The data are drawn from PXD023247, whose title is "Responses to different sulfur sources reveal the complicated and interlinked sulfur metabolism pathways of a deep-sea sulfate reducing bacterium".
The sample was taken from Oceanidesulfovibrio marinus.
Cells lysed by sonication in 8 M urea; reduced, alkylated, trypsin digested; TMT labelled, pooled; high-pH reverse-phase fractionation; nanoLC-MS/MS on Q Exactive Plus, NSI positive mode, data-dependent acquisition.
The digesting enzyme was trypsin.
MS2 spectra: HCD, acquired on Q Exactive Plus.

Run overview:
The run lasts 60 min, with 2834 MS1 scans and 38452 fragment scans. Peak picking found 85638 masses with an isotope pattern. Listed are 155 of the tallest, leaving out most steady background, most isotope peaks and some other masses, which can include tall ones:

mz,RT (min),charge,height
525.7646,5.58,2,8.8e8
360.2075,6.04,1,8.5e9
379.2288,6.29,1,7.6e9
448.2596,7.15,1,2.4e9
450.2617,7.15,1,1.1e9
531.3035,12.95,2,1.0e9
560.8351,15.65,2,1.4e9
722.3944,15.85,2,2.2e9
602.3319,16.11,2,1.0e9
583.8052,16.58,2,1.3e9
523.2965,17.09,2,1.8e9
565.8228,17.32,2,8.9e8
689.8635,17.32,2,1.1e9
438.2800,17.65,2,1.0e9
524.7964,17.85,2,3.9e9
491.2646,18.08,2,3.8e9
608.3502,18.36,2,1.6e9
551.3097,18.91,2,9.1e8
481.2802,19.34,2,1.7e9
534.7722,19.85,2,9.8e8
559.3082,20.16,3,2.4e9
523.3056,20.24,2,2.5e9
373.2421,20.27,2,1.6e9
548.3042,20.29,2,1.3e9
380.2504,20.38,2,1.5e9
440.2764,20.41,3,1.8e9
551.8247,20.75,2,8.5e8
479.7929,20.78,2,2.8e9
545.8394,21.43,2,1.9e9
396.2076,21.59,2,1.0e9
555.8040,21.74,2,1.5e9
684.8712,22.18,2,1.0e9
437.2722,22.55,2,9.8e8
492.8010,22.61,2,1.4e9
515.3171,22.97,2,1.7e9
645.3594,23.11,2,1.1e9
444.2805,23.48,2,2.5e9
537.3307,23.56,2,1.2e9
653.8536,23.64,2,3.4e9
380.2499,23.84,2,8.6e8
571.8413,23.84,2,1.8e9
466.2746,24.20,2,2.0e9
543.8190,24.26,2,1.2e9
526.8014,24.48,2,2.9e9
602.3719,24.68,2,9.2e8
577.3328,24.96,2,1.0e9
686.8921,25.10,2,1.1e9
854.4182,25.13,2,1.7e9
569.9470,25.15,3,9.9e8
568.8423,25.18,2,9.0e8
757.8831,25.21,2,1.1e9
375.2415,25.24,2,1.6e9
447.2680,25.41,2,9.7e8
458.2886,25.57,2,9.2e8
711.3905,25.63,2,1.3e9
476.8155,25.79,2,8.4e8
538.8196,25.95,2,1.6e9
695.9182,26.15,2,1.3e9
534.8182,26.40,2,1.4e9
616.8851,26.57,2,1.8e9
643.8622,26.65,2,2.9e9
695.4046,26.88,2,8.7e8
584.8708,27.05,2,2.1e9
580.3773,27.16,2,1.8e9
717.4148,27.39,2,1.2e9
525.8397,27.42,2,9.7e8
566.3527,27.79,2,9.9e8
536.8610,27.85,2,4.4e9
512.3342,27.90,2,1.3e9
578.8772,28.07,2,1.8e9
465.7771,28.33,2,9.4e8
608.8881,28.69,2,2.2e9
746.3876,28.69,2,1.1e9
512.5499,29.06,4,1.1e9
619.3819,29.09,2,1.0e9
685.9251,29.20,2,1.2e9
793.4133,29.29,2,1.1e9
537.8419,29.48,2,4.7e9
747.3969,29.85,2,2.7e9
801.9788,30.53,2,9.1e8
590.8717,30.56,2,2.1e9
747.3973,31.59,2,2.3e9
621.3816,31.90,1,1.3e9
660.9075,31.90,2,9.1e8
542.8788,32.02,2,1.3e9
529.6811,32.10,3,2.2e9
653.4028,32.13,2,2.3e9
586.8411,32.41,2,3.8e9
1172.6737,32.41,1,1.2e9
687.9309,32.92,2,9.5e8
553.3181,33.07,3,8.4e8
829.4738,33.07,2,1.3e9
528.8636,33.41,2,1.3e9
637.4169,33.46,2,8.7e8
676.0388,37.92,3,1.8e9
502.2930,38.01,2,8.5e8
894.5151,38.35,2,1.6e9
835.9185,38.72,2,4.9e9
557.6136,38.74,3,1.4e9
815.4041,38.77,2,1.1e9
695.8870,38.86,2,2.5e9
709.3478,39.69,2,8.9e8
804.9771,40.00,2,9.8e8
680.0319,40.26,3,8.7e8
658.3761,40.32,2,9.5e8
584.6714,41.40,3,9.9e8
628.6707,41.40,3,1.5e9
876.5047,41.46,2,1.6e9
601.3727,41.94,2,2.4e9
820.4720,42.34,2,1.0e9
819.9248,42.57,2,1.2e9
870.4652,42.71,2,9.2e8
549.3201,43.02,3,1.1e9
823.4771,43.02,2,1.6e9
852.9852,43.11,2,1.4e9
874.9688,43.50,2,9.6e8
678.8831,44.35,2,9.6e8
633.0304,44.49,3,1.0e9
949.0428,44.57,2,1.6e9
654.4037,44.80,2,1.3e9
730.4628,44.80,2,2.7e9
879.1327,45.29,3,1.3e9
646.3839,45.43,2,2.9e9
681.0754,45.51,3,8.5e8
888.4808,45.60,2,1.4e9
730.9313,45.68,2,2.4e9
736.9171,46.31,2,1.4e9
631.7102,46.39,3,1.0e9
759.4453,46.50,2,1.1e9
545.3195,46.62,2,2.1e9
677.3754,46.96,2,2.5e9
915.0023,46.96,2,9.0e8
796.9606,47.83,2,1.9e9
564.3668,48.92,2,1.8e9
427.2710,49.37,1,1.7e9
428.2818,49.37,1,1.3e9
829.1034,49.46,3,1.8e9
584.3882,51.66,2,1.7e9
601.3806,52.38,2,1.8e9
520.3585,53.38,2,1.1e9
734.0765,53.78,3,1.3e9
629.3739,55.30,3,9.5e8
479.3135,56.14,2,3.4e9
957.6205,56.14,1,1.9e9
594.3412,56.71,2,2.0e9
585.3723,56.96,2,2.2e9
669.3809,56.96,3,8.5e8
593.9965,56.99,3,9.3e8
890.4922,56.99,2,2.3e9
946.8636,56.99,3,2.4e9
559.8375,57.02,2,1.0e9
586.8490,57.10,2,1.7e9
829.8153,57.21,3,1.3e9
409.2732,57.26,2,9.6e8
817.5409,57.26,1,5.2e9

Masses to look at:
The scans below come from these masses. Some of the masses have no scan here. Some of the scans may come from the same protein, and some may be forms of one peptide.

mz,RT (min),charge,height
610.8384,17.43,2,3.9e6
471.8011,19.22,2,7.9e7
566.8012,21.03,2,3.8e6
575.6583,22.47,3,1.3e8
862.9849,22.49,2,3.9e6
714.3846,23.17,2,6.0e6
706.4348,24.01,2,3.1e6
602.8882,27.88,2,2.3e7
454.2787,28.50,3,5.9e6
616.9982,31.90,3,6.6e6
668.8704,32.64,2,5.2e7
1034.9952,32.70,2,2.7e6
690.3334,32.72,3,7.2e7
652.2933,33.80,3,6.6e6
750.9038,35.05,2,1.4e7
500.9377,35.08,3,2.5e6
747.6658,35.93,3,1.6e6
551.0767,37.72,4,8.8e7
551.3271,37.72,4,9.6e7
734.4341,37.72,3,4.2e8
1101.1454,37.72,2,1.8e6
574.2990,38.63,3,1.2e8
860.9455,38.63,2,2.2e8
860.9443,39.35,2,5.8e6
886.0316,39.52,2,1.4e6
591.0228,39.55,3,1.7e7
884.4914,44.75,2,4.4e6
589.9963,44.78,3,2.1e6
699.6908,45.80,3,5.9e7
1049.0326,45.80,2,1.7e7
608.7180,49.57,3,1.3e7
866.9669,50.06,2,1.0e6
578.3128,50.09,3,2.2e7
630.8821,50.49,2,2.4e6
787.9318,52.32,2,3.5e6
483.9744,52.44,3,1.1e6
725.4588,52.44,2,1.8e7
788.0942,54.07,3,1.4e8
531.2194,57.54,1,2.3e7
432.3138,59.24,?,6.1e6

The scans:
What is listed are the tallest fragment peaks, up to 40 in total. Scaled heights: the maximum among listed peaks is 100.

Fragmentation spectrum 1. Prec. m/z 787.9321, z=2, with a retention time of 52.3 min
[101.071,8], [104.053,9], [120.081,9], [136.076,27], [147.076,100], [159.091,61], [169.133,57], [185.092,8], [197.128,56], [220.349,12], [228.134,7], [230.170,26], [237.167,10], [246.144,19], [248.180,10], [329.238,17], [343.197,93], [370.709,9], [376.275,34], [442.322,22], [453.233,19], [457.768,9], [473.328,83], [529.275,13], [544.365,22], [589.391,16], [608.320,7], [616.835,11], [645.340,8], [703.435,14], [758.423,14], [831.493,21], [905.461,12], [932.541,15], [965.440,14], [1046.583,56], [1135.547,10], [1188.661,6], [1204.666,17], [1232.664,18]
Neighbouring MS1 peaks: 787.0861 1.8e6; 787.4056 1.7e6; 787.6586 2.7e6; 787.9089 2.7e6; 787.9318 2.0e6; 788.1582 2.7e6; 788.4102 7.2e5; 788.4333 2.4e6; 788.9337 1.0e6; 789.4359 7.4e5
Candidate: [TMT6plex]-VLFNQTNWPVQ
Chance of being right: 0.99
Assignments: immonium Q (101.071) | immonium F (120.081) | y1 (147.076) | immonium W (159.091) | PV-CO internal (169.133) | PV internal (197.128) | y2-H2O (228.134) | intact tag (230.170) | y2 (246.144) | b1 (329.238) | y3 (343.197) | b2 (442.322) | y4 (529.275) | b3 (589.391) | b4 (703.435) | b5 (831.493) | b6 (932.541) | b7 (1046.583) | a8 (1204.666) | b8 (1232.664)

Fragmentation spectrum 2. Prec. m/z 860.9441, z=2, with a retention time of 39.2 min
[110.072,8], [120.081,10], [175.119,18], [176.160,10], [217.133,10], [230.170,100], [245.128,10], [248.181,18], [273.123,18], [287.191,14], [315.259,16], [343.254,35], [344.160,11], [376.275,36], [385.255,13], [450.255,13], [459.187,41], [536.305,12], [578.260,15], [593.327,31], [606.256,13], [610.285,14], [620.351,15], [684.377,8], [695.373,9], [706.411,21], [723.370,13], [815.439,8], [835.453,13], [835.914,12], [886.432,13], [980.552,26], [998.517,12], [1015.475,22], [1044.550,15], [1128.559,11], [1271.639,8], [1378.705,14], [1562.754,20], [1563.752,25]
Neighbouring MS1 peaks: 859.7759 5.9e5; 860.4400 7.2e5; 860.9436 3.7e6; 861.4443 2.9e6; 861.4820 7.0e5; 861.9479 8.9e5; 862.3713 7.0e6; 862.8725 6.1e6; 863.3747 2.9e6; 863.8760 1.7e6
Candidate: [TMT6plex]-GYC[Carbamidomethyl]LYELGC[Carbamidomethyl]K[TMT6plex]
Chance of being right: 0.99
Assignments: intact tag (230.170) | b1 (287.191) | y1 (376.275) | b2 (450.255) | y2 (536.305) | y3 (593.327) | b3 (610.285) | a4 (695.373) | y4 (706.411) | b4 (723.370) | y5 (835.453) | b5 (886.432) | y6 (998.517) | b6 (1015.475) | b7 (1128.559) | y8 (1271.639)

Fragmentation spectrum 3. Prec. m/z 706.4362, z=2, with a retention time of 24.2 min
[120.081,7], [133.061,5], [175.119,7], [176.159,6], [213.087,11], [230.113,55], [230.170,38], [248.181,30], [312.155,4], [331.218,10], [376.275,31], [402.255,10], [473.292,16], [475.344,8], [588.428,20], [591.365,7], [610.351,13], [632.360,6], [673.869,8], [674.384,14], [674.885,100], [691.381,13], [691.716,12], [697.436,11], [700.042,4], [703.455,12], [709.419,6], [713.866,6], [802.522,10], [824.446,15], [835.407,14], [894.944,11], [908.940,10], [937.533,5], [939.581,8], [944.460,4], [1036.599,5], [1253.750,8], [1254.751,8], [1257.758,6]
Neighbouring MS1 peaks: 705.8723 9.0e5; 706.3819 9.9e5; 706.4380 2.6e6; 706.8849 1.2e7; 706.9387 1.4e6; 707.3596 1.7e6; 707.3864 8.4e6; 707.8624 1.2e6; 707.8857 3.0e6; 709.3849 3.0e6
Candidate: [TMT6plex]-TAAHVDLVK[TMT6plex]
Chance of being right: 0.99
Assignments: intact tag (230.170) | b1 (331.218) | y1 (376.275) | b2 (402.255) | b3 (473.292) | y2 (475.344) | y3 (588.428) | b4 (610.351) | prec-H2O++ (697.436) | y4 (703.455) | b5 (709.419) | y5 (802.522) | b6 (824.446) | b7 (937.533) | y6 (939.581) | b8 (1036.599)

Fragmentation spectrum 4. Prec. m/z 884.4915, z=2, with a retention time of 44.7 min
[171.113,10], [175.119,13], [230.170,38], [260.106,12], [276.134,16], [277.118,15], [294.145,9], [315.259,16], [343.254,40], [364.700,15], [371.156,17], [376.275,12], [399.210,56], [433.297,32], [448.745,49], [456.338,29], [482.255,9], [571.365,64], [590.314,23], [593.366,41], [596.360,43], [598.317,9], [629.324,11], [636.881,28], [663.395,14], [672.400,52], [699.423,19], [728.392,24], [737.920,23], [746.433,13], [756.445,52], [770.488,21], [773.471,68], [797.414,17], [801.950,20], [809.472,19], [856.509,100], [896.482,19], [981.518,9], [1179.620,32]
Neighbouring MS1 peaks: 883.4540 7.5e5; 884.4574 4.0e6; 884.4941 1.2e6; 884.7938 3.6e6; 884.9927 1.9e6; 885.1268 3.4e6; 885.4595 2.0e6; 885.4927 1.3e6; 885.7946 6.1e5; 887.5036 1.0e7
Candidate: [TMT6plex]-K[TMT6plex]LEQLDSAMQF
Chance of being right: 0.90
Could also be: [TMT6plex]-LK[TMT6plex]EQLDSAMQF - 0.10
The order of two neighbouring residues is in doubt.
Assignments under the best match: intact tag (230.170) | y2-H2O (276.134) | y2-NH3 (277.118) | y2 (294.145) | b6++ (593.366) | b7++ (636.881) | b8-H2O++ (663.395) | b8++ (672.400) | b9++ (737.920) | b10++ (801.950)

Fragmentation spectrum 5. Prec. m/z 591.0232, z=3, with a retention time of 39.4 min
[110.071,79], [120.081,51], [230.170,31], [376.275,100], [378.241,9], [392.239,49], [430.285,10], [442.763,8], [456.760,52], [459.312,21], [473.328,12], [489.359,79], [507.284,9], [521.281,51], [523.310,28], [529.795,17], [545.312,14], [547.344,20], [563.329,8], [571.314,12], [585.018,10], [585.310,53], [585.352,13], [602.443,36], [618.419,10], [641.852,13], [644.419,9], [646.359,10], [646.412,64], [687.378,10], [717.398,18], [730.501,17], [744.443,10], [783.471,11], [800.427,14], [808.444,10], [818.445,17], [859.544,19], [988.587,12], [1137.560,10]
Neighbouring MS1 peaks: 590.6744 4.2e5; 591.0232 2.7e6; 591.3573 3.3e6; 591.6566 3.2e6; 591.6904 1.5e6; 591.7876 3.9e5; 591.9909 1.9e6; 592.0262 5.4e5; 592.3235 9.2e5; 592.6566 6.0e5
Candidate: [TMT6plex]-FLGVHEEQILK[TMT6plex]
Chance of being right: 0.99
Assignments: immonium H (110.071) | immonium F (120.081) | intact tag (230.170) | y1 (376.275) | b5++ (392.239) | b6++ (456.760) | y2 (489.359) | b7++ (521.281) | b3 (547.344) | y7++ (563.329) | prec-H2O+++ (585.018) | b8++ (585.310) | prec-NH3+++ (585.352) | y3 (602.443) | a4 (618.419) | b9++ (641.852) | b4 (646.412) | y4 (730.501) | b5 (783.471) | y5 (859.544) | y6 (988.587)

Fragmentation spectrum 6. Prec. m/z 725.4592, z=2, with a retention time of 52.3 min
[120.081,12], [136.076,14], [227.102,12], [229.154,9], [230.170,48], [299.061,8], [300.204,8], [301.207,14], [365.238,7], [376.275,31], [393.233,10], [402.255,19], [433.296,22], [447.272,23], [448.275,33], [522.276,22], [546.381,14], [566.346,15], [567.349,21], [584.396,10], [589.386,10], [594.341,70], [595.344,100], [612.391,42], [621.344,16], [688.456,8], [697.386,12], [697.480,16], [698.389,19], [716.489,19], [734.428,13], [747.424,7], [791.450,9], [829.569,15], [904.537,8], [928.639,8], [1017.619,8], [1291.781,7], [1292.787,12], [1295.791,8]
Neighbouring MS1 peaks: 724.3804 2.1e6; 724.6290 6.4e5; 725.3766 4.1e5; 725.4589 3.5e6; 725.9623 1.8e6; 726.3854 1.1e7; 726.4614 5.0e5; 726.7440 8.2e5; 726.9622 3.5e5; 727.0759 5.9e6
Candidate: [TMT6plex]-YEVLGLLGK[TMT6plex]
Chance of being right: 0.99
Assignments: immonium Y (136.076) | intact tag (230.170) | a1 (365.238) | y1 (376.275) | b1 (393.233) | y2 (433.296) | b2 (522.276) | y3 (546.381) | b3 (621.344) | y5 (716.489) | b4 (734.428) | b5 (791.450) | y6 (829.569) | b6 (904.537) | y7 (928.639) | b7 (1017.619)

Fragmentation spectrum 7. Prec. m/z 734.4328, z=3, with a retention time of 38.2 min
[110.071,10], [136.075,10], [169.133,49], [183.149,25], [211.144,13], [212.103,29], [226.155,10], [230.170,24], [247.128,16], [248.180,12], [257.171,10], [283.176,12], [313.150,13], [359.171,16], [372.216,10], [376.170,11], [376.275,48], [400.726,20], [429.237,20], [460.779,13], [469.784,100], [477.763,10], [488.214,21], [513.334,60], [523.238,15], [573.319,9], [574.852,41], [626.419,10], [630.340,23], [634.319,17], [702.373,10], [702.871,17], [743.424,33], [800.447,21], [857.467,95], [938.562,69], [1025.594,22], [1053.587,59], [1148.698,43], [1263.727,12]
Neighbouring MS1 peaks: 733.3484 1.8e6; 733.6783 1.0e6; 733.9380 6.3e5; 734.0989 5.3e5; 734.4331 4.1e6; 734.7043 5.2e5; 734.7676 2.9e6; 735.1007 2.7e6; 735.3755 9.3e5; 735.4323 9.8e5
Candidate: [TMT6plex]-NTGAGIGGPVPLPTNIHK[TMT6plex]
Chance of being right: 0.99
Assignments: immonium H (110.071) | PL-CO internal (183.149) | PL internal (211.144) | GGP internal (212.103) | intact tag (230.170) | y2++ (257.171) | PTN internal (313.150) | y1 (376.275) | y6-H2O++ (460.779) | y6++ (469.784) | y2 (513.334) | b4 (573.319) | y8++ (574.852) | y3 (626.419) | b5 (630.340) | b6 (743.424) | b7 (800.447) | b8 (857.467) | y6 (938.562) | a10 (1025.594) | b10 (1053.587) | y8 (1148.698) | b12 (1263.727)

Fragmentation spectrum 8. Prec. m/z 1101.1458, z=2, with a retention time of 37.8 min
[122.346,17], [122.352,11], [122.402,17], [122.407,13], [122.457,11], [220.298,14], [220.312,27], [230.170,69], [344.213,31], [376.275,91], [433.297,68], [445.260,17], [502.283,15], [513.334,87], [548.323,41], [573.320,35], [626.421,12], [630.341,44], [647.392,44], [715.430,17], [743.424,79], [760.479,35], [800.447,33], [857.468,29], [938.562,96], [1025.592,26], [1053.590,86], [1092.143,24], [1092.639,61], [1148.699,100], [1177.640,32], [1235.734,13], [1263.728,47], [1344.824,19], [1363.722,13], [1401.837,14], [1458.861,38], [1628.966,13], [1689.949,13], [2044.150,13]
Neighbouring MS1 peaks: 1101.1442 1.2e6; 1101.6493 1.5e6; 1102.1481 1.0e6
Same neutral mass as scan 7, in a different charge state and at about the same time. The peaks in common include that scan's b8, b10, b12, y1, y2, y3, y6 and y8.
Candidate: [TMT6plex]-NTGAGIGGPVPLPTNIHK[TMT6plex]
Chance of being right: 0.99
Assignments: intact tag (230.170) | b1 (344.213) | y1 (376.275) | b2 (445.260) | b3 (502.283) | y2 (513.334) | b4 (573.320) | y3 (626.421) | b5 (630.341) | a6 (715.430) | b6 (743.424) | b7 (800.447) | b8 (857.468) | y6 (938.562) | a10 (1025.592) | b10 (1053.590) | prec-H2O++ (1092.143) | prec-NH3++ (1092.639) | y8 (1148.699) | a12 (1235.734) | b12 (1263.728) | y10 (1344.824) | y11 (1401.837) | y12 (1458.861) | y14 (1628.966)

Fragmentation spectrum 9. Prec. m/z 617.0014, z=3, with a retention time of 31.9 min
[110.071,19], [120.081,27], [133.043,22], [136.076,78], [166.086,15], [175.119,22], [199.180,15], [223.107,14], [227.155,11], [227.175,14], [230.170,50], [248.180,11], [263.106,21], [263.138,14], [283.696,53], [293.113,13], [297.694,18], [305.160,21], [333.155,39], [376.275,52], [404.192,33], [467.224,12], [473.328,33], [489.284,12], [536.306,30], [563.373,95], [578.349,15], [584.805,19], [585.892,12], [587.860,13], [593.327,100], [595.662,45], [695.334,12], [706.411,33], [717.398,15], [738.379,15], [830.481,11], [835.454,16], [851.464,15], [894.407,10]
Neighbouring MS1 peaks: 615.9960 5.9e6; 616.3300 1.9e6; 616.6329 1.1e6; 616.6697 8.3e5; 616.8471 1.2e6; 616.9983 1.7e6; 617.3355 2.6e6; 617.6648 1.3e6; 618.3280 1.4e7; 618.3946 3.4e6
Against scan 2, the neutral mass is about 128.11 Da heavier. Shared peaks include that scan's y1, y2, y3, y4 and y5. Moved by the same mass: scan 2's b3 to 738.379 (b4 here), b4 to 851.464 (b5 here).
Candidate: K[TMT6plex]GYC[Carbamidomethyl]LYELGC[Carbamidomethyl]K[TMT6plex]
Chance of being right: 0.80
Could also be: [TMT6plex]-KGYC[Carbamidomethyl]LYELGC[Carbamidomethyl]K[TMT6plex] - 0.10
The peaks do not settle the modification site.
Assignments under the best match: immonium C(cam) (133.043) | immonium Y (136.076) | intact tag (230.170) | y1 (376.275) | y2 (536.306) | b3 (578.349) | y3 (593.327) | y4 (706.411) | b4 (738.379) | y5 (835.454) | b5 (851.464)

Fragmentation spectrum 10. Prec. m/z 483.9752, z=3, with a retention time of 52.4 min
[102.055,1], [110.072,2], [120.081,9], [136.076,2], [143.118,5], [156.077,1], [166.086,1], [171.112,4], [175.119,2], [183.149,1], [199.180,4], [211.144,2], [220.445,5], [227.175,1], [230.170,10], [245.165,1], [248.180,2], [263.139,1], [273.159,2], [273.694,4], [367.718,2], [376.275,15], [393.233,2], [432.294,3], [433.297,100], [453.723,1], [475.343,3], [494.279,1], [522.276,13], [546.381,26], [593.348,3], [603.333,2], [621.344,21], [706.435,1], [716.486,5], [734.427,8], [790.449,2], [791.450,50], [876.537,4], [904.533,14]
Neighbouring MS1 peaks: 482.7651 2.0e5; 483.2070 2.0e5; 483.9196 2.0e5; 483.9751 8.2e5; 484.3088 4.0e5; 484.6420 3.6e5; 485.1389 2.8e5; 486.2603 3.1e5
Same neutral mass as scan 6, in a different charge state and at about the same time. The peaks in common include scan 6's b3, b4, b5, b6, y1, y2, y3 and y5.
Candidate: [TMT6plex]-YEVLGLLGK[TMT6plex]
Chance of being right: 0.99
Assignments: immonium E (102.055) | immonium Y (136.076) | LG-CO internal (143.118) | LG internal (171.112) | LL-CO internal (199.180) | LL internal (227.175) | intact tag (230.170) | y3++ (273.694) | y1 (376.275) | b1 (393.233) | y2 (433.297) | a2 (494.279) | b2 (522.276) | y3 (546.381) | a3 (593.348) | b3-H2O (603.333) | b3 (621.344) | a4 (706.435) | y5 (716.486) | b4 (734.427) | b5 (791.450) | a6 (876.537) | b6 (904.533)

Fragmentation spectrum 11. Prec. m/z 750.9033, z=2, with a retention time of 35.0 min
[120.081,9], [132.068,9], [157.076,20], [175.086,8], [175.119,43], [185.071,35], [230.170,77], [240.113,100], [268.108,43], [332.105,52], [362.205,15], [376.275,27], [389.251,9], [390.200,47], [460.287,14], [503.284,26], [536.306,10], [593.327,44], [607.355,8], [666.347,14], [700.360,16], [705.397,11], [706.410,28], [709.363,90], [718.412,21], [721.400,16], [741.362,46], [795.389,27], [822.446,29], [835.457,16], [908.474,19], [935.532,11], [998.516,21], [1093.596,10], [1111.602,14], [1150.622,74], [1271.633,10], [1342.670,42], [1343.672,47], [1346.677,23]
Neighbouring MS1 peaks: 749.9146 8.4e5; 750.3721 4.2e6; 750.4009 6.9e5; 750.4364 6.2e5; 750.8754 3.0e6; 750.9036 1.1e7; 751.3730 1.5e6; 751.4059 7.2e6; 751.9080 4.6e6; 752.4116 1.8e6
Against scan 2, the neutral mass is about 220.08 Da lighter. The peaks in common include that scan's y1, y2, y3, y4, y5 and y6. Moved by the same mass: that scan's b3 to 390.200 (b1 here), b4 to 503.284 (b2 here), b5 to 666.347 (b3 here), b6 to 795.389 (b4 here), b7 to 908.474 (b5 here).
Candidate: [TMT6plex]-C[Carbamidomethyl]LYELGC[Carbamidomethyl]K[TMT6plex]
Chance of being right: 0.99
Assignments: intact tag (230.170) | a1 (362.205) | y1 (376.275) | b1 (390.200) | b2 (503.284) | y2 (536.306) | y3 (593.327) | b3 (666.347) | y4 (706.410) | b4 (795.389) | y5 (835.457) | b5 (908.474) | y6 (998.516) | y7-H2O (1093.596) | y7 (1111.602)

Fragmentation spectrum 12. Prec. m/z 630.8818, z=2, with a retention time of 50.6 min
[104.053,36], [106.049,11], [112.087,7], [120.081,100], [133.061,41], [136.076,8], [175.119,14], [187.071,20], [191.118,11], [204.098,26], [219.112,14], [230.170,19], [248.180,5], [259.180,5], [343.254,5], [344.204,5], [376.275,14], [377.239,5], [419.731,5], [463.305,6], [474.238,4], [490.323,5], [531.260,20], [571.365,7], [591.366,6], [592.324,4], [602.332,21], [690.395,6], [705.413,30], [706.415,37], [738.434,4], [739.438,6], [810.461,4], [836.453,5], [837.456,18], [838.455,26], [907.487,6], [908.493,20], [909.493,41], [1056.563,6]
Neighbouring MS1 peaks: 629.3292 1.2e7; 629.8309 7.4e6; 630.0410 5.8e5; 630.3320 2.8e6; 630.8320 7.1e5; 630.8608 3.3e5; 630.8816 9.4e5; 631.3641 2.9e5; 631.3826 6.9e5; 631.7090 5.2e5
Candidate: [TMT6plex]-LLDMALTVR
Chance of being right: 0.90
Assignments: immonium M (104.053) | immonium R-NH3 (112.087) | y1 (175.119) | intact tag (230.170) | b1 (343.254) | b3 (571.365) | y6 (690.395)

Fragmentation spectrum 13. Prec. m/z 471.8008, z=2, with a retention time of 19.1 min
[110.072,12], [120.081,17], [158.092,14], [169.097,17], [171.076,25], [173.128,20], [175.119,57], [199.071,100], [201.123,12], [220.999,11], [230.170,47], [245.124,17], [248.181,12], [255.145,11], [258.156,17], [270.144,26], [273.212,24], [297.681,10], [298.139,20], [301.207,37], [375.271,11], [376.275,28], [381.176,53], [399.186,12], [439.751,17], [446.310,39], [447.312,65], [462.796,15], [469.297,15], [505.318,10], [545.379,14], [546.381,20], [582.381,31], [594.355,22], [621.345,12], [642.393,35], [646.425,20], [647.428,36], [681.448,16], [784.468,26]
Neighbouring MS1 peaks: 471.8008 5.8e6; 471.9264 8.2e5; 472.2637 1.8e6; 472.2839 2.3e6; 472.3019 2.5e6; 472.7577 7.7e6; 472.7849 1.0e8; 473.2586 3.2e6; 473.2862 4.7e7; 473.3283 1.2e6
Candidate: [TMT6plex]-APAIVSR
Chance of being right: 0.98
Assignments: y1-NH3 (158.092) | y1 (175.119) | intact tag (230.170) | y2-NH3 (245.124) | a1 (273.212) | b1 (301.207) | prec-H2O++ (462.796) | b3 (469.297) | b4 (582.381) | y6 (642.393) | b5 (681.448)

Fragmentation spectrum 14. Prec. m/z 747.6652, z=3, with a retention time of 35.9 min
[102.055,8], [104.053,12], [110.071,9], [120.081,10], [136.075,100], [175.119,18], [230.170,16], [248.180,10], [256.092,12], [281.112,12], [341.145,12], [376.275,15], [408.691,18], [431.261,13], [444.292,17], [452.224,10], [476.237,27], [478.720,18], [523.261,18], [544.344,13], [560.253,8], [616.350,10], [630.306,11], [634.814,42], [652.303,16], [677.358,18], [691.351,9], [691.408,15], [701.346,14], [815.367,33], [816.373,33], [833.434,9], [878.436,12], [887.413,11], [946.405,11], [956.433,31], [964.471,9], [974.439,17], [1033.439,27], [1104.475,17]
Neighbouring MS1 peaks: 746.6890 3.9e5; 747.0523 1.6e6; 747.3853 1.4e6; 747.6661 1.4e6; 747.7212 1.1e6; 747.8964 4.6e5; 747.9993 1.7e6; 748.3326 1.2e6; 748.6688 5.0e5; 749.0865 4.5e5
Candidate: [TMT6plex]-DMPGADASYASMYEAYNR
Chance of being right: 0.99
Assignments: immonium E (102.055) | immonium M (104.053) | immonium Y (136.075) | y1 (175.119) | intact tag (230.170) | PGAD internal (341.145) | y3 (452.224) | b2 (476.237) | y4 (523.261) | b4 (630.306) | y5 (652.303) | b5 (701.346) | y6 (815.367) | b6 (816.373) | b7 (887.413) | y7 (946.405) | b8-H2O (956.433) | b8 (974.439) | y8 (1033.439) | y9 (1104.475)

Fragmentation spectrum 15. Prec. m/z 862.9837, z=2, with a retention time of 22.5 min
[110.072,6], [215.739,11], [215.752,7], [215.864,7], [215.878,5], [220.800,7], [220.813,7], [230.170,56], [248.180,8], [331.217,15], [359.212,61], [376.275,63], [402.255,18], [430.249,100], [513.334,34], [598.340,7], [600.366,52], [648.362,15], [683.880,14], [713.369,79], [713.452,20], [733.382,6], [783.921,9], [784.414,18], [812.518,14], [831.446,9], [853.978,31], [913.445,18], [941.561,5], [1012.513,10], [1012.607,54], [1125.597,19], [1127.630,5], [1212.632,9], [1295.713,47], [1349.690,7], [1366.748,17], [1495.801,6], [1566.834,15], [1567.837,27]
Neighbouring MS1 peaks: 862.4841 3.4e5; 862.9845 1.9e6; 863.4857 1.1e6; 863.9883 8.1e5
Candidate: [TMT6plex]-EAPADAEVISHK[TMT6plex]
Chance of being right: 0.99
Assignments: immonium H (110.072) | intact tag (230.170) | a1 (331.217) | b1 (359.212) | y1 (376.275) | a2 (402.255) | b2 (430.249) | y2 (513.334) | b4 (598.340) | y3 (600.366) | y10++ (648.362) | y11++ (683.880) | b5 (713.369) | y4 (713.452) | y5 (812.518) | prec-H2O++ (853.978) | b7 (913.445) | y6 (941.561) | b8 (1012.513) | y7 (1012.607) | b9 (1125.597) | y8 (1127.630) | b10 (1212.632) | y10 (1295.713) | b11 (1349.690) | y11 (1366.748)

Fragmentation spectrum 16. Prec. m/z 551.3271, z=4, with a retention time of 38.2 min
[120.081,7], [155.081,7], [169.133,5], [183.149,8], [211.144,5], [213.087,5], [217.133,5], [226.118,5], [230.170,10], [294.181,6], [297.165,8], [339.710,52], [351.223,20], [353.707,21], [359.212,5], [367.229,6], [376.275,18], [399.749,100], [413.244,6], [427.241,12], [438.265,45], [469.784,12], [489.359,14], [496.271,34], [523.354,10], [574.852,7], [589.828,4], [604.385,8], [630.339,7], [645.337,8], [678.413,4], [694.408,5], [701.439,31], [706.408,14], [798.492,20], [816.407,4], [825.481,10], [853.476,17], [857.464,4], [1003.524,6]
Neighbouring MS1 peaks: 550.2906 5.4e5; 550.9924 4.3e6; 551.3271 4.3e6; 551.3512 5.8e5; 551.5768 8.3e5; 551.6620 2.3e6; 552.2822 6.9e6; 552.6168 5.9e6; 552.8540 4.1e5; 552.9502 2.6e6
Candidate: [TMT6plex]-NTGAGIGGPVPLPTNIHK[TMT6plex] at M+1
Chance of being right: 0.80
Could also be: something else - 0.20
Assignments: intact tag (230.170) | y7+++ (351.223) | y1 (376.275) | y6++ (469.784) | y8++ (574.852) | b5 (630.339) | b8 (857.464)

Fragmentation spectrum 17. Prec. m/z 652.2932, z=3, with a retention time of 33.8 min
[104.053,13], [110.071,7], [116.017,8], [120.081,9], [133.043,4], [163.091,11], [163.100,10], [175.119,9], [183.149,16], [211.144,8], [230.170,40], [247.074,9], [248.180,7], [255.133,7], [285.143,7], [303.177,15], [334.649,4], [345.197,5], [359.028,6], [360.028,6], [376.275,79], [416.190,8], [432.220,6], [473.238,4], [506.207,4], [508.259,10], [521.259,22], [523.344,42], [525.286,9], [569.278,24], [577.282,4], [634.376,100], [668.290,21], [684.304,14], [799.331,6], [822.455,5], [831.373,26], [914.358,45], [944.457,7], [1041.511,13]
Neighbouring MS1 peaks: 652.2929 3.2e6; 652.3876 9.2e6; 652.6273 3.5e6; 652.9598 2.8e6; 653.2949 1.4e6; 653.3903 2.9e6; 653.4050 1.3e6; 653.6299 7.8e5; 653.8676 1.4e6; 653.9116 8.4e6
Candidate: [TMT6plex]-DYC[Carbamidomethyl]MDPLFDHEQR
Chance of being right: 0.99
Assignments: immonium M (104.053) | immonium H (110.071) | immonium F (120.081) | immonium C(cam) (133.043) | y1 (175.119) | PL-CO internal (183.149) | PL internal (211.144) | intact tag (230.170) | MD internal (247.074) | y4++ (285.143) | y2 (303.177) | b1 (345.197) | y6++ (416.190) | y3 (432.220) | DPLF internal (473.238) | b2 (508.259) | y8++ (521.259) | y4 (569.278) | b3 (668.290) | y5 (684.304) | b4 (799.331) | y6 (831.373) | b5 (914.358) | y7 (944.457) | y8 (1041.511)

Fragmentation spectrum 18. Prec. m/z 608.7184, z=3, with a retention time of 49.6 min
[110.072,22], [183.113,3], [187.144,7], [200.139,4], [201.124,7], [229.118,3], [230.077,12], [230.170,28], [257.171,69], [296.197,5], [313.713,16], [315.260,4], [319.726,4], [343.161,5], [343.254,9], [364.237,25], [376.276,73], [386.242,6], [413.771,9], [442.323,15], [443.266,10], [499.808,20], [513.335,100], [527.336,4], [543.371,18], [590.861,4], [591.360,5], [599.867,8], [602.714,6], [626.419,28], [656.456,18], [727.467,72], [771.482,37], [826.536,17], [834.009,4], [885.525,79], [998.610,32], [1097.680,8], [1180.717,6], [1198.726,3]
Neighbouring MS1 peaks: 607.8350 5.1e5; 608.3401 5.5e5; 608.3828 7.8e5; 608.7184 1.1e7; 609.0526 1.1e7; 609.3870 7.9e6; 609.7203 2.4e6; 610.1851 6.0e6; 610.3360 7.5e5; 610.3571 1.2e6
Candidate: [TMT6plex]-IVTLDNLVTLHK[TMT6plex]
Chance of being right: 0.99
Assignments: immonium H (110.072) | VT-H2O internal (183.113) | VT internal (201.124) | LD internal (229.118) | DN internal (230.077) | intact tag (230.170) | y2++ (257.171) | y3++ (313.713) | a1 (315.260) | LDN internal (343.161) | b1 (343.254) | y4++ (364.237) | y1 (376.276) | y5++ (413.771) | b2 (442.323) | y2 (513.335) | y7++ (527.336) | b3 (543.371) | prec-H2O+++ (602.714) | y3 (626.419) | b4 (656.456) | y4 (727.467) | b5 (771.482) | y5 (826.536) | b6 (885.525) | b7 (998.610) | b8 (1097.680) | b9-H2O (1180.717) | b9 (1198.726)

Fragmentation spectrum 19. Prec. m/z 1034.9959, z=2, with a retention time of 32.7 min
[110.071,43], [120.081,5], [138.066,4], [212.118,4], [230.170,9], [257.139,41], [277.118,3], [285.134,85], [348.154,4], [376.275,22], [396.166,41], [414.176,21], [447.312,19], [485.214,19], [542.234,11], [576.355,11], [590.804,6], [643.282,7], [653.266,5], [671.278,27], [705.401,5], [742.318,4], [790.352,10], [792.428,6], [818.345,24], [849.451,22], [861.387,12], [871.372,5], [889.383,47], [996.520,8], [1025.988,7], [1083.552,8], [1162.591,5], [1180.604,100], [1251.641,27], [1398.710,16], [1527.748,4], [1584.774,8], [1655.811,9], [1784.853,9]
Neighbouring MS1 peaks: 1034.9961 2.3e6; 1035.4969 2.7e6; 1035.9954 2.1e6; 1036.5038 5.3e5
Candidate: HFEAGEFAPSFGSEEAK[TMT6plex]
Chance of being right: 0.99
Assignments: immonium H (110.071) | immonium F (120.081) | intact tag (230.170) | a2 (257.139) | FE internal (277.118) | b2 (285.134) | FEA internal (348.154) | y1 (376.275) | b3-H2O (396.166) | b3 (414.176) | y2 (447.312) | b4 (485.214) | b5 (542.234) | y3 (576.355) | y9++ (590.804) | a6 (643.282) | b6-H2O (653.266) | b6 (671.278) | y4 (705.401) | a7 (790.352) | y5 (792.428) | b7 (818.345) | y6 (849.451) | a8 (861.387) | b8-H2O (871.372) | b8 (889.383) | y7 (996.520) | prec-H2O++ (1025.988) | y8 (1083.552) | y9-H2O (1162.591) | y9 (1180.604) | y10 (1251.641) | y11 (1398.710) | y12 (1527.748) | y13 (1584.774) | y14 (1655.811) | y15 (1784.853)

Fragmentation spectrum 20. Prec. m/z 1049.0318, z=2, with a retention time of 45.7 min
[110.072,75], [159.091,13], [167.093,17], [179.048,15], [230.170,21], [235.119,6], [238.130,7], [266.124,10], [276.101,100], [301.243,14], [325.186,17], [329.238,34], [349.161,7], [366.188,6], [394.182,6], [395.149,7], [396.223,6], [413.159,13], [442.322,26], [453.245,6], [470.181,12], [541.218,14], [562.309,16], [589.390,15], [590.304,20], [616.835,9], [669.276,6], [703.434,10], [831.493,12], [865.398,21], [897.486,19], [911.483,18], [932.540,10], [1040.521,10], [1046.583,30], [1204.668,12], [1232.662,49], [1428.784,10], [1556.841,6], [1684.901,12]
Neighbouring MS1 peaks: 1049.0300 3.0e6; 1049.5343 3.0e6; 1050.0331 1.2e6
Relative to scan 1, this peptide measures about 522.20 Da heavier. The peaks in common include scan 1's b1, b2, b3, b4, b5, b6, b7 and b8. Moved by the same mass: scan 1's y1 to 669.276 (y6 here), y3 to 865.398 (y8 here).
Candidate: [TMT6plex]-VLFNQTNWPVQAGHPC[Carbamidomethyl]
Chance of being right: 0.99
Assignments: immonium H (110.072) | immonium W (159.091) | y1 (179.048) | intact tag (230.170) | HP internal (235.119) | AGH internal (266.124) | y2 (276.101) | a1 (301.243) | PVQ internal (325.186) | b1 (329.238) | QAGH internal (394.182) | y3-H2O (395.149) | PVQA internal (396.223) | y3 (413.159) | b2 (442.322) | PVQAG internal (453.245) | y4 (470.181) | y5 (541.218) | b3 (589.390) | PVQAGH internal (590.304) | y6 (669.276) | b4 (703.434) | b5 (831.493) | y8 (865.398) | b14++ (911.483) | b6 (932.540) | prec-NH3++ (1040.521) | b7 (1046.583) | a8 (1204.668) | b8 (1232.662) | b10 (1428.784) | b11 (1556.841) | b13 (1684.901)

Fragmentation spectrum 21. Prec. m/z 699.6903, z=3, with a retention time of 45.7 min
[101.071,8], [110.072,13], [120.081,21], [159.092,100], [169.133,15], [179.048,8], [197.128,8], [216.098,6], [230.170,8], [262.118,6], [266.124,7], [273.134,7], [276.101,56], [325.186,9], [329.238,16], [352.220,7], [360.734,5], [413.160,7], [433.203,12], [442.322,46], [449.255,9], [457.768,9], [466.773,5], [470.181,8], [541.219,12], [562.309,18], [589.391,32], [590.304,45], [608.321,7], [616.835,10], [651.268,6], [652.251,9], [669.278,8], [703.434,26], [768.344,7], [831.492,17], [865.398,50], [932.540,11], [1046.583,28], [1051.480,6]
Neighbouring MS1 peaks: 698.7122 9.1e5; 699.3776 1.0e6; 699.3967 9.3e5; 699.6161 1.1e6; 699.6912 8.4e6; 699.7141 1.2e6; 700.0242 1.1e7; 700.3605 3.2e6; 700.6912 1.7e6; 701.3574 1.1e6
Same neutral mass as scan 20, at another charge and at about the same time. Recurring here: that scan's b7, y1, y2, y3, y4, y5, y6 and y8.
Candidate: [TMT6plex]-VLFNQTNWPVQAGHPC[Carbamidomethyl]
Chance of being right: 0.99
Assignments: immonium Q (101.071) | immonium H (110.072) | immonium F (120.081) | immonium W (159.092) | PV-CO internal (169.133) | y1 (179.048) | PV internal (197.128) | TN internal (216.098) | intact tag (230.170) | FN internal (262.118) | AGH internal (266.124) | y2 (276.101) | PVQ internal (325.186) | b1 (329.238) | y3 (413.160) | y8++ (433.203) | b2 (442.322) | y4 (470.181) | y5 (541.219) | b3 (589.391) | PVQAGH internal (590.304) | y6-NH3 (652.251) | y6 (669.278) | b4 (703.434) | y7 (768.344) | b5 (831.492) | y8 (865.398) | b6 (932.540) | b7 (1046.583) | y9 (1051.480)

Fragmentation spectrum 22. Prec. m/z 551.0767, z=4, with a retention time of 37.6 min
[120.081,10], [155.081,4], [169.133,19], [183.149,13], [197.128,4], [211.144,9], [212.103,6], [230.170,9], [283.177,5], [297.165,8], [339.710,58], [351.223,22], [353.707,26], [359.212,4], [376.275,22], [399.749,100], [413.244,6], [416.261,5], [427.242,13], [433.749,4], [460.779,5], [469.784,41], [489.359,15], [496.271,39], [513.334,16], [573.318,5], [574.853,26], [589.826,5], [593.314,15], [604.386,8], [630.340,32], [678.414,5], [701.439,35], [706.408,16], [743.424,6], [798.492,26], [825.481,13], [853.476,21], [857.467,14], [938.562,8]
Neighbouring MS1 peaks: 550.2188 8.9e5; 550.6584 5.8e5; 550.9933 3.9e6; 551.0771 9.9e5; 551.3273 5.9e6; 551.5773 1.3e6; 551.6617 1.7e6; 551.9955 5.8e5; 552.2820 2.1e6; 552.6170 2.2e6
The same neutral mass as scan 8, at another charge and at about the same time. Shared peaks include scan 8's b4, b5, b6, b8, y1, y2 and y6.
Candidate: [TMT6plex]-NTGAGIGGPVPLPTNIHK[TMT6plex]
Chance of being right: 0.99
Assignments: GGP internal (212.103) | intact tag (230.170) | y7+++ (351.223) | y1 (376.275) | y6-H2O++ (460.779) | y6++ (469.784) | y2 (513.334) | b4 (573.318) | y8++ (574.853) | b5 (630.340) | b6 (743.424) | b8 (857.467) | y6 (938.562)

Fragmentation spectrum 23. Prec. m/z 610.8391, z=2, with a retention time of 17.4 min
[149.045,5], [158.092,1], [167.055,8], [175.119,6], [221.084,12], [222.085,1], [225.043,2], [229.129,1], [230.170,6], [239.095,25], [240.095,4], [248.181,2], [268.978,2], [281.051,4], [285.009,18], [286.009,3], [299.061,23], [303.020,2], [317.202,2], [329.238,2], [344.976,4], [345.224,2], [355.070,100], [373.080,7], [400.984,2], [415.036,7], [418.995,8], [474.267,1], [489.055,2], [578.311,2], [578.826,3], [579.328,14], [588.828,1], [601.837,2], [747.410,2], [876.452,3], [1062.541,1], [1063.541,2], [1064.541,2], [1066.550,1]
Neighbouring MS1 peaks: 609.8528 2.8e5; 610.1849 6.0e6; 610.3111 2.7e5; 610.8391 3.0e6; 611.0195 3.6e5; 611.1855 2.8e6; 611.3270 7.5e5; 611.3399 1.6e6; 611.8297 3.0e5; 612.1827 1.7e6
Candidate: [TMT6plex]-SLSTEEVAR
Chance of being right: 0.75
Could also be: something else - 0.25
Assignments: y1-NH3 (158.092) | y1 (175.119) | y2-NH3 (229.129) | intact tag (230.170) | b1 (317.202) | y3 (345.224) | y4 (474.267) | prec-H2O++ (601.837) | b5 (747.410) | b6 (876.452)

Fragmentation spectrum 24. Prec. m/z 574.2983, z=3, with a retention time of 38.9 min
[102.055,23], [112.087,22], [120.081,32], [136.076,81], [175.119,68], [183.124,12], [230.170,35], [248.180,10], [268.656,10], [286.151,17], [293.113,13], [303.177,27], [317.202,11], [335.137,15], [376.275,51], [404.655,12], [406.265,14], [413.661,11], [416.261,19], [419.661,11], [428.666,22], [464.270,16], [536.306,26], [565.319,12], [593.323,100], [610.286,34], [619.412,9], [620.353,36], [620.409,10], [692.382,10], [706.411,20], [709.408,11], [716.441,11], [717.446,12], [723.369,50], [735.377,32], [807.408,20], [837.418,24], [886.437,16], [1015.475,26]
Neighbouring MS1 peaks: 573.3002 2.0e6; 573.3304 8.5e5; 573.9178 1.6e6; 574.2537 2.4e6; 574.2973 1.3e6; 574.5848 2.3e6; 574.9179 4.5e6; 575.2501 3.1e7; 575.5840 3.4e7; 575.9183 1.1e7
Same neutral mass as scan 2, in a different charge state and at about the same time. Recurring here: scan 2's b3, b4, b5, b6, y1, y2, y3 and y4.
Candidate: [TMT6plex]-GYC[Carbamidomethyl]LYELGC[Carbamidomethyl]K[TMT6plex]
Chance of being right: 0.99
Assignments: immonium E (102.055) | immonium Y (136.076) | intact tag (230.170) | y2++ (268.656) | YE internal (293.113) | y1 (376.275) | y2 (536.306) | y3 (593.323) | b3 (610.286) | y4 (706.411) | b4 (723.369) | b5 (886.437) | b6 (1015.475)

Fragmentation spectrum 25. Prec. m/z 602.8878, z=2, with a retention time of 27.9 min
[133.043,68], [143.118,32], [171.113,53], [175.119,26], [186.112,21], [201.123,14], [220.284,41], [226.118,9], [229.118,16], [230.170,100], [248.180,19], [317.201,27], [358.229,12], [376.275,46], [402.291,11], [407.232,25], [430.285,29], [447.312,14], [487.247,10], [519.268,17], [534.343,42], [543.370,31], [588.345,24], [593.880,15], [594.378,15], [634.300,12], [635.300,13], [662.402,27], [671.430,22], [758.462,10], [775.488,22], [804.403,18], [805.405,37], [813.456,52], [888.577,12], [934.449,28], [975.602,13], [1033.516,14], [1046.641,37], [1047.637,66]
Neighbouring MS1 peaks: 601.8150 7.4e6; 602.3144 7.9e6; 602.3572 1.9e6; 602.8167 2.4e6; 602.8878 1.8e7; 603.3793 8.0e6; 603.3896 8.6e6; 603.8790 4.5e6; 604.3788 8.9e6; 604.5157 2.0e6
Candidate: [TMT6plex]-SLLQSAK[TMT6plex]
Chance of being right: 0.99
Assignments: intact tag (230.170) | b1 (317.201) | y1 (376.275) | a2 (402.291) | b2 (430.285) | y2 (447.312) | y3 (534.343) | b3 (543.370) | prec-H2O++ (593.880) | prec-NH3++ (594.378) | y4 (662.402) | b4 (671.430) | b5 (758.462) | y5 (775.488) | y6 (888.577)

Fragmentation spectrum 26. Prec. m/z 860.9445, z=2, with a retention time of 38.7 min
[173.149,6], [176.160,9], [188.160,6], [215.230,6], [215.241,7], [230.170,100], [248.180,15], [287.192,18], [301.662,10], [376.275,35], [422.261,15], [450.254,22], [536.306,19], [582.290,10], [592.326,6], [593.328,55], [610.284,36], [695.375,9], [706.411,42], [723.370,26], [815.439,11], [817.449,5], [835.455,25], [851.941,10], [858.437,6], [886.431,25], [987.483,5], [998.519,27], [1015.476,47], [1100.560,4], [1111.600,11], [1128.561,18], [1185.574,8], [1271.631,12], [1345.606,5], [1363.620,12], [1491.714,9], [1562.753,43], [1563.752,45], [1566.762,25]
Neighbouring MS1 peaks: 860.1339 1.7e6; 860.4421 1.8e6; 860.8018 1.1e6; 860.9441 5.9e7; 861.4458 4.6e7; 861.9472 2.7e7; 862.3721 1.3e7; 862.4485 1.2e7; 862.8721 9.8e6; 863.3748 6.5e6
The same precursor as scan 2. Shared peaks include scan 2's b7, y1, y2, y3, y4, y5, y6 and y8.
Candidate: [TMT6plex]-GYC[Carbamidomethyl]LYELGC[Carbamidomethyl]K[TMT6plex]
Chance of being right: 0.99
Assignments: intact tag (230.170) | b1 (287.192) | y1 (376.275) | a2 (422.261) | b2 (450.254) | y2 (536.306) | a3 (582.290) | y3 (593.328) | b3 (610.284) | a4 (695.375) | y4 (706.411) | b4 (723.370) | y5-H2O (817.449) | y5 (835.455) | prec-H2O++ (851.941) | a5 (858.437) | b5 (886.431) | a6 (987.483) | y6 (998.519) | b6 (1015.476) | a7 (1100.560) | y7 (1111.600) | b7 (1128.561) | b8 (1185.574) | y8 (1271.631) | b9 (1345.606)

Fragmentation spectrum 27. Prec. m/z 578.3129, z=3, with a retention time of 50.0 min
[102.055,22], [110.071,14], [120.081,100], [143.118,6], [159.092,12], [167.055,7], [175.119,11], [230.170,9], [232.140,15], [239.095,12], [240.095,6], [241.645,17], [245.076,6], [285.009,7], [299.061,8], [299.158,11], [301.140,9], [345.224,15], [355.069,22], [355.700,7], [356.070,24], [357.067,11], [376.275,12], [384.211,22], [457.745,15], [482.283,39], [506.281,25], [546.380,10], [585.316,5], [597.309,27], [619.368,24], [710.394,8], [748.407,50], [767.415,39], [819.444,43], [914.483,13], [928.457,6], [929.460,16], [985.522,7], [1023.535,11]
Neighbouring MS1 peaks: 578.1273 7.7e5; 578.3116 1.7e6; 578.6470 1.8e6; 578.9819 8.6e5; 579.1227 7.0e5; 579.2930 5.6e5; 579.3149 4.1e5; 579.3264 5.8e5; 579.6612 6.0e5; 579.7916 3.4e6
Candidate: [TMT6plex]-FELEAFGLDHLGR
Chance of being right: 0.99
Assignments: immonium E (102.055) | immonium H (110.071) | immonium F (120.081) | y1 (175.119) | intact tag (230.170) | y2 (232.140) | y4++ (241.645) | y5++ (299.158) | y3 (345.224) | y6++ (355.700) | y7++ (384.211) | y8++ (457.745) | y4 (482.283) | b2 (506.281) | y5 (597.309) | b3 (619.368) | y6 (710.394) | b4 (748.407) | y7 (767.415) | b5 (819.444) | y8 (914.483) | y9 (985.522) | b7 (1023.535)

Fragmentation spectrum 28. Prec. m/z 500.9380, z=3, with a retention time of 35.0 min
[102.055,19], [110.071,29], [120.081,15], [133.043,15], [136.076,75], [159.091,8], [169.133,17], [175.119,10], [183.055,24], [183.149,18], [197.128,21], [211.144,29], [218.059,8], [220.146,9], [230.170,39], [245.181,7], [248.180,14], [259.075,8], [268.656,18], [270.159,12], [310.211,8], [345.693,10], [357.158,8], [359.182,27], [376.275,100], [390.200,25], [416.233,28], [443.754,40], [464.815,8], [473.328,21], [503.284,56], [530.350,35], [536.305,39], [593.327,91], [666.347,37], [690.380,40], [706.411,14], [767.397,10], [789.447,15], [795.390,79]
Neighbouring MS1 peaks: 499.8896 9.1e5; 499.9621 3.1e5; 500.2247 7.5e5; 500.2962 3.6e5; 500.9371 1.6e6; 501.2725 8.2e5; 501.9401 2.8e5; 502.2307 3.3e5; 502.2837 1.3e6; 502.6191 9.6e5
The same neutral mass as scan 11, at another charge and at about the same time. The peaks in common include scan 11's b1, b2, b3, b4, y1, y2, y3 and y4.
Candidate: [TMT6plex]-C[Carbamidomethyl]LYELGC[Carbamidomethyl]K[TMT6plex]
Chance of being right: 0.99
Assignments: immonium E (102.055) | immonium C(cam) (133.043) | immonium Y (136.076) | GC[Carbamidomethyl] internal (218.059) | intact tag (230.170) | y2++ (268.656) | y1 (376.275) | b1 (390.200) | b2 (503.284) | y2 (536.305) | y3 (593.327) | b3 (666.347) | y4 (706.411) | a4 (767.397) | b4 (795.390)

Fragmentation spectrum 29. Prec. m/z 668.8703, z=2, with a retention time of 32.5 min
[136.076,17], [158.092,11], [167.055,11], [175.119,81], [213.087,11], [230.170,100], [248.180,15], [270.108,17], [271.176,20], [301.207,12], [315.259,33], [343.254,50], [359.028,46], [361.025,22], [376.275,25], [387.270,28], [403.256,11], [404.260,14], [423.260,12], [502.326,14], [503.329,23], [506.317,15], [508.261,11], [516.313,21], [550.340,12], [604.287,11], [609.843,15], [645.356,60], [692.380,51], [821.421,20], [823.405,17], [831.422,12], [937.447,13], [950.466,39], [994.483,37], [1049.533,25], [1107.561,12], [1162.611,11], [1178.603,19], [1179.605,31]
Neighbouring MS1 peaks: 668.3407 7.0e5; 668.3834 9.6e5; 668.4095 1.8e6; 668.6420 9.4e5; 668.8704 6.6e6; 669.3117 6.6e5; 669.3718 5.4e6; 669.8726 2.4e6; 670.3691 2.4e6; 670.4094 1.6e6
Candidate: [TMT6plex]-IYADEEVLR
Chance of being right: 0.99
Assignments: immonium Y (136.076) | y1-NH3 (158.092) | y1 (175.119) | intact tag (230.170) | y2-NH3 (271.176) | a1 (315.259) | b1 (343.254) | y3 (387.270) | b2 (506.317) | y4 (516.313) | y5 (645.356) | b4 (692.380) | b5 (821.421) | y7 (831.422) | b6 (950.466) | y8 (994.483) | b7 (1049.533) | b8 (1162.611)

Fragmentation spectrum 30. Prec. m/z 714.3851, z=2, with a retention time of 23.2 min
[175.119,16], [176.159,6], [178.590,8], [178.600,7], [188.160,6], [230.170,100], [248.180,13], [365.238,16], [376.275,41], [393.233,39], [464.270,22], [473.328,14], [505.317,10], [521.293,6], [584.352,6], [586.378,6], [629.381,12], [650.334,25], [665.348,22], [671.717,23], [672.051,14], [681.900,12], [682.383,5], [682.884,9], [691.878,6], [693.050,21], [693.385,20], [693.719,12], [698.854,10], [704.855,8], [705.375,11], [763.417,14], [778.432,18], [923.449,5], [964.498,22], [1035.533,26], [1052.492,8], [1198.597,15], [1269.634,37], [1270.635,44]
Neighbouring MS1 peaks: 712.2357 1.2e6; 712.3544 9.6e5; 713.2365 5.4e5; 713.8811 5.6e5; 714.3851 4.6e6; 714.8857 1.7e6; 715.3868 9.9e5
Candidate: [TMT6plex]-YAGEIC[Carbamidomethyl]EK[TMT6plex]
Chance of being right: 0.99
Assignments: intact tag (230.170) | a1 (365.238) | y1 (376.275) | b1 (393.233) | b2 (464.270) | y2 (505.317) | b3 (521.293) | b4 (650.334) | y3 (665.348) | prec-H2O++ (705.375) | b5 (763.417) | y4 (778.432) | b6 (923.449) | y6 (964.498) | y7 (1035.533) | b7 (1052.492)

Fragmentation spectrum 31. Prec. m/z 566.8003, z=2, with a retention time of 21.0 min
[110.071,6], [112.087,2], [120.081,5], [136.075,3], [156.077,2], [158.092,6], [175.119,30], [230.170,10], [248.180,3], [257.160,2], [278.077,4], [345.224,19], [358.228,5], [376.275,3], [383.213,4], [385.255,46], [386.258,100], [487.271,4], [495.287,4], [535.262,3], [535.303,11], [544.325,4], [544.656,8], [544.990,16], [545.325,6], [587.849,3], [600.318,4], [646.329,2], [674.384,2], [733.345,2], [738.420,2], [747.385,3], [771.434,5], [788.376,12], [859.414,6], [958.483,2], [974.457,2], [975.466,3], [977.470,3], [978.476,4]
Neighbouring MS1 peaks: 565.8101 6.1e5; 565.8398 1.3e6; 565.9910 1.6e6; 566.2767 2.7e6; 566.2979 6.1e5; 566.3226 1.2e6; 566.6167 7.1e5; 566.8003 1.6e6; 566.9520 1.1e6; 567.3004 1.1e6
Candidate: [TMT6plex]-QEWDAVR
Chance of being right: 0.99
Assignments: immonium R-NH3 (112.087) | y1-NH3 (158.092) | y1 (175.119) | intact tag (230.170) | y2-NH3 (257.160) | y3 (345.224) | b1 (358.228) | b2 (487.271) | y5 (646.329) | b4 (788.376) | b5 (859.414) | b6 (958.483)

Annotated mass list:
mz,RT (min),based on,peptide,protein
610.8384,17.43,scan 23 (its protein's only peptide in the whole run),[TMT6plex]-SLSTEEVAR (uncertain),"gatC, if the peptide is right (rests on one peptide)"
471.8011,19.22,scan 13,[TMT6plex]-APAIVSR,DNA-binding response regulator (A0A6P1ZGI1)
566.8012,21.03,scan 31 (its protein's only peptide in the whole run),[TMT6plex]-QEWDAVR,dprA (rests on one peptide)
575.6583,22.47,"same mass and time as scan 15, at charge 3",[TMT6plex]-EAPADAEVISHK[TMT6plex],proS
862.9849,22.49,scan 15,[TMT6plex]-EAPADAEVISHK[TMT6plex],proS
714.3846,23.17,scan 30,[TMT6plex]-YAGEIC[Carbamidomethyl]EK[TMT6plex],proS
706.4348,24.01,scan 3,[TMT6plex]-TAAHVDLVK[TMT6plex],Histidinol-phosphatase (A0A6P1ZL30)
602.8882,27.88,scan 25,[TMT6plex]-SLLQSAK[TMT6plex],Histidinol-phosphatase (A0A6P1ZL30)
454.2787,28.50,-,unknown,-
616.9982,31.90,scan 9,K[TMT6plex]GYC[Carbamidomethyl]LYELGC[Carbamidomethyl]K[TMT6plex] (site uncertain),cytochrome-c3 hydrogenase (A0A6P1ZIM3)
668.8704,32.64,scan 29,[TMT6plex]-IYADEEVLR,proS
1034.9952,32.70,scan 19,HFEAGEFAPSFGSEEAK[TMT6plex],cytochrome-c3 hydrogenase (A0A6P1ZIM3)
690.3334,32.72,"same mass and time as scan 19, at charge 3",HFEAGEFAPSFGSEEAK[TMT6plex],cytochrome-c3 hydrogenase (A0A6P1ZIM3)
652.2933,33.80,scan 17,[TMT6plex]-DYC[Carbamidomethyl]MDPLFDHEQR,DUF1566 domain-containing protein (A0ABX6NIY8)
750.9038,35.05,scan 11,[TMT6plex]-C[Carbamidomethyl]LYELGC[Carbamidomethyl]K[TMT6plex],cytochrome-c3 hydrogenase (A0A6P1ZIM3)
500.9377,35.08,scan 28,[TMT6plex]-C[Carbamidomethyl]LYELGC[Carbamidomethyl]K[TMT6plex],cytochrome-c3 hydrogenase (A0A6P1ZIM3)
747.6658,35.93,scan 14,[TMT6plex]-DMPGADASYASMYEAYNR,proS
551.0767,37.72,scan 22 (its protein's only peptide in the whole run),[TMT6plex]-NTGAGIGGPVPLPTNIHK[TMT6plex],rpsJ (rests on one peptide)
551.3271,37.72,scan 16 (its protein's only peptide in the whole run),[TMT6plex]-NTGAGIGGPVPLPTNIHK[TMT6plex] at M+1 (uncertain),"rpsJ, if the peptide is right (rests on one peptide)"
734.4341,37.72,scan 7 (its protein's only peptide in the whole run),[TMT6plex]-NTGAGIGGPVPLPTNIHK[TMT6plex],rpsJ (rests on one peptide)
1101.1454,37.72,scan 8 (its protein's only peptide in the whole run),[TMT6plex]-NTGAGIGGPVPLPTNIHK[TMT6plex],rpsJ (rests on one peptide)
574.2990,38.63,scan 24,[TMT6plex]-GYC[Carbamidomethyl]LYELGC[Carbamidomethyl]K[TMT6plex],cytochrome-c3 hydrogenase (A0A6P1ZIM3)
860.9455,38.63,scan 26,[TMT6plex]-GYC[Carbamidomethyl]LYELGC[Carbamidomethyl]K[TMT6plex],cytochrome-c3 hydrogenase (A0A6P1ZIM3)
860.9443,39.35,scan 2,[TMT6plex]-GYC[Carbamidomethyl]LYELGC[Carbamidomethyl]K[TMT6plex],cytochrome-c3 hydrogenase (A0A6P1ZIM3)
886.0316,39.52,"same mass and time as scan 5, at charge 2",[TMT6plex]-FLGVHEEQILK[TMT6plex],proS
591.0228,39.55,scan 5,[TMT6plex]-FLGVHEEQILK[TMT6plex],proS
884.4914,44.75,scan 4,[TMT6plex]-K[TMT6plex]LEQLDSAMQF,DNA-binding response regulator (A0A6P1ZGI1)
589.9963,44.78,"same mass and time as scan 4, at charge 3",[TMT6plex]-K[TMT6plex]LEQLDSAMQF,DNA-binding response regulator (A0A6P1ZGI1)
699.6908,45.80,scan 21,[TMT6plex]-VLFNQTNWPVQAGHPC[Carbamidomethyl],cytochrome-c3 hydrogenase (A0A6P1ZIM3)
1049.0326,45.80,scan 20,[TMT6plex]-VLFNQTNWPVQAGHPC[Carbamidomethyl],cytochrome-c3 hydrogenase (A0A6P1ZIM3)
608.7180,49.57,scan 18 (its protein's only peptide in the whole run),[TMT6plex]-IVTLDNLVTLHK[TMT6plex],Uncharacterized protein (A0A6P1ZHG6) (rests on one peptide)
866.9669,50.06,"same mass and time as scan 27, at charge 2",[TMT6plex]-FELEAFGLDHLGR,DUF1566 domain-containing protein (A0ABX6NIY8)
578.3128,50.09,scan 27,[TMT6plex]-FELEAFGLDHLGR,DUF1566 domain-containing protein (A0ABX6NIY8)
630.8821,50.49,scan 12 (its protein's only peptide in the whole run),[TMT6plex]-LLDMALTVR,Tetratricopeptide repeat protein (A0A6P1ZN43) (rests on one peptide)
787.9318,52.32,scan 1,[TMT6plex]-VLFNQTNWPVQ,cytochrome-c3 hydrogenase (A0A6P1ZIM3)
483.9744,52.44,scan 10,[TMT6plex]-YEVLGLLGK[TMT6plex],DUF1566 domain-containing protein (A0ABX6NIY8)
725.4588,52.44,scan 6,[TMT6plex]-YEVLGLLGK[TMT6plex],DUF1566 domain-containing protein (A0ABX6NIY8)
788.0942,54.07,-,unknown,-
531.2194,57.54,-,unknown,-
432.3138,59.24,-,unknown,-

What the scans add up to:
- Scans 1, 2, 9, 11, 19, 20, 21, 24, 26 and 28: 6 peptides of cytochrome-c3 hydrogenase (DQK91_07030, A0A6P1ZIM3). These scans cover residues 243-270 and 281-296 of its 314 residues.
- Scans 3 and 25: 2 peptides of Histidinol-phosphatase (DQK91_00845, A0A6P1ZL30). These scans cover residues 119-125 and 178-186 of its 295 residues.
- Scans 4 and 13: 2 peptides of DNA-binding response regulator (DQK91_09430, A0A6P1ZGI1). These scans cover residues 171-177 and 207-217 of its 236 residues.
- Scans 5, 14, 15, 29 and 30: 5 peptides of Proline--tRNA ligase (proS, A0A6P1ZGF5). These scans cover residues 13-24, 166-183, 240-247, 270-280 and 345-353 of its 576 residues.
- Scans 6, 10, 17 and 27: 3 peptides of DUF1566 domain-containing protein (E8L03_15040, A0ABX6NIY8). These scans cover residues 6-14, 334-346 and 423-435 of its 477 residues.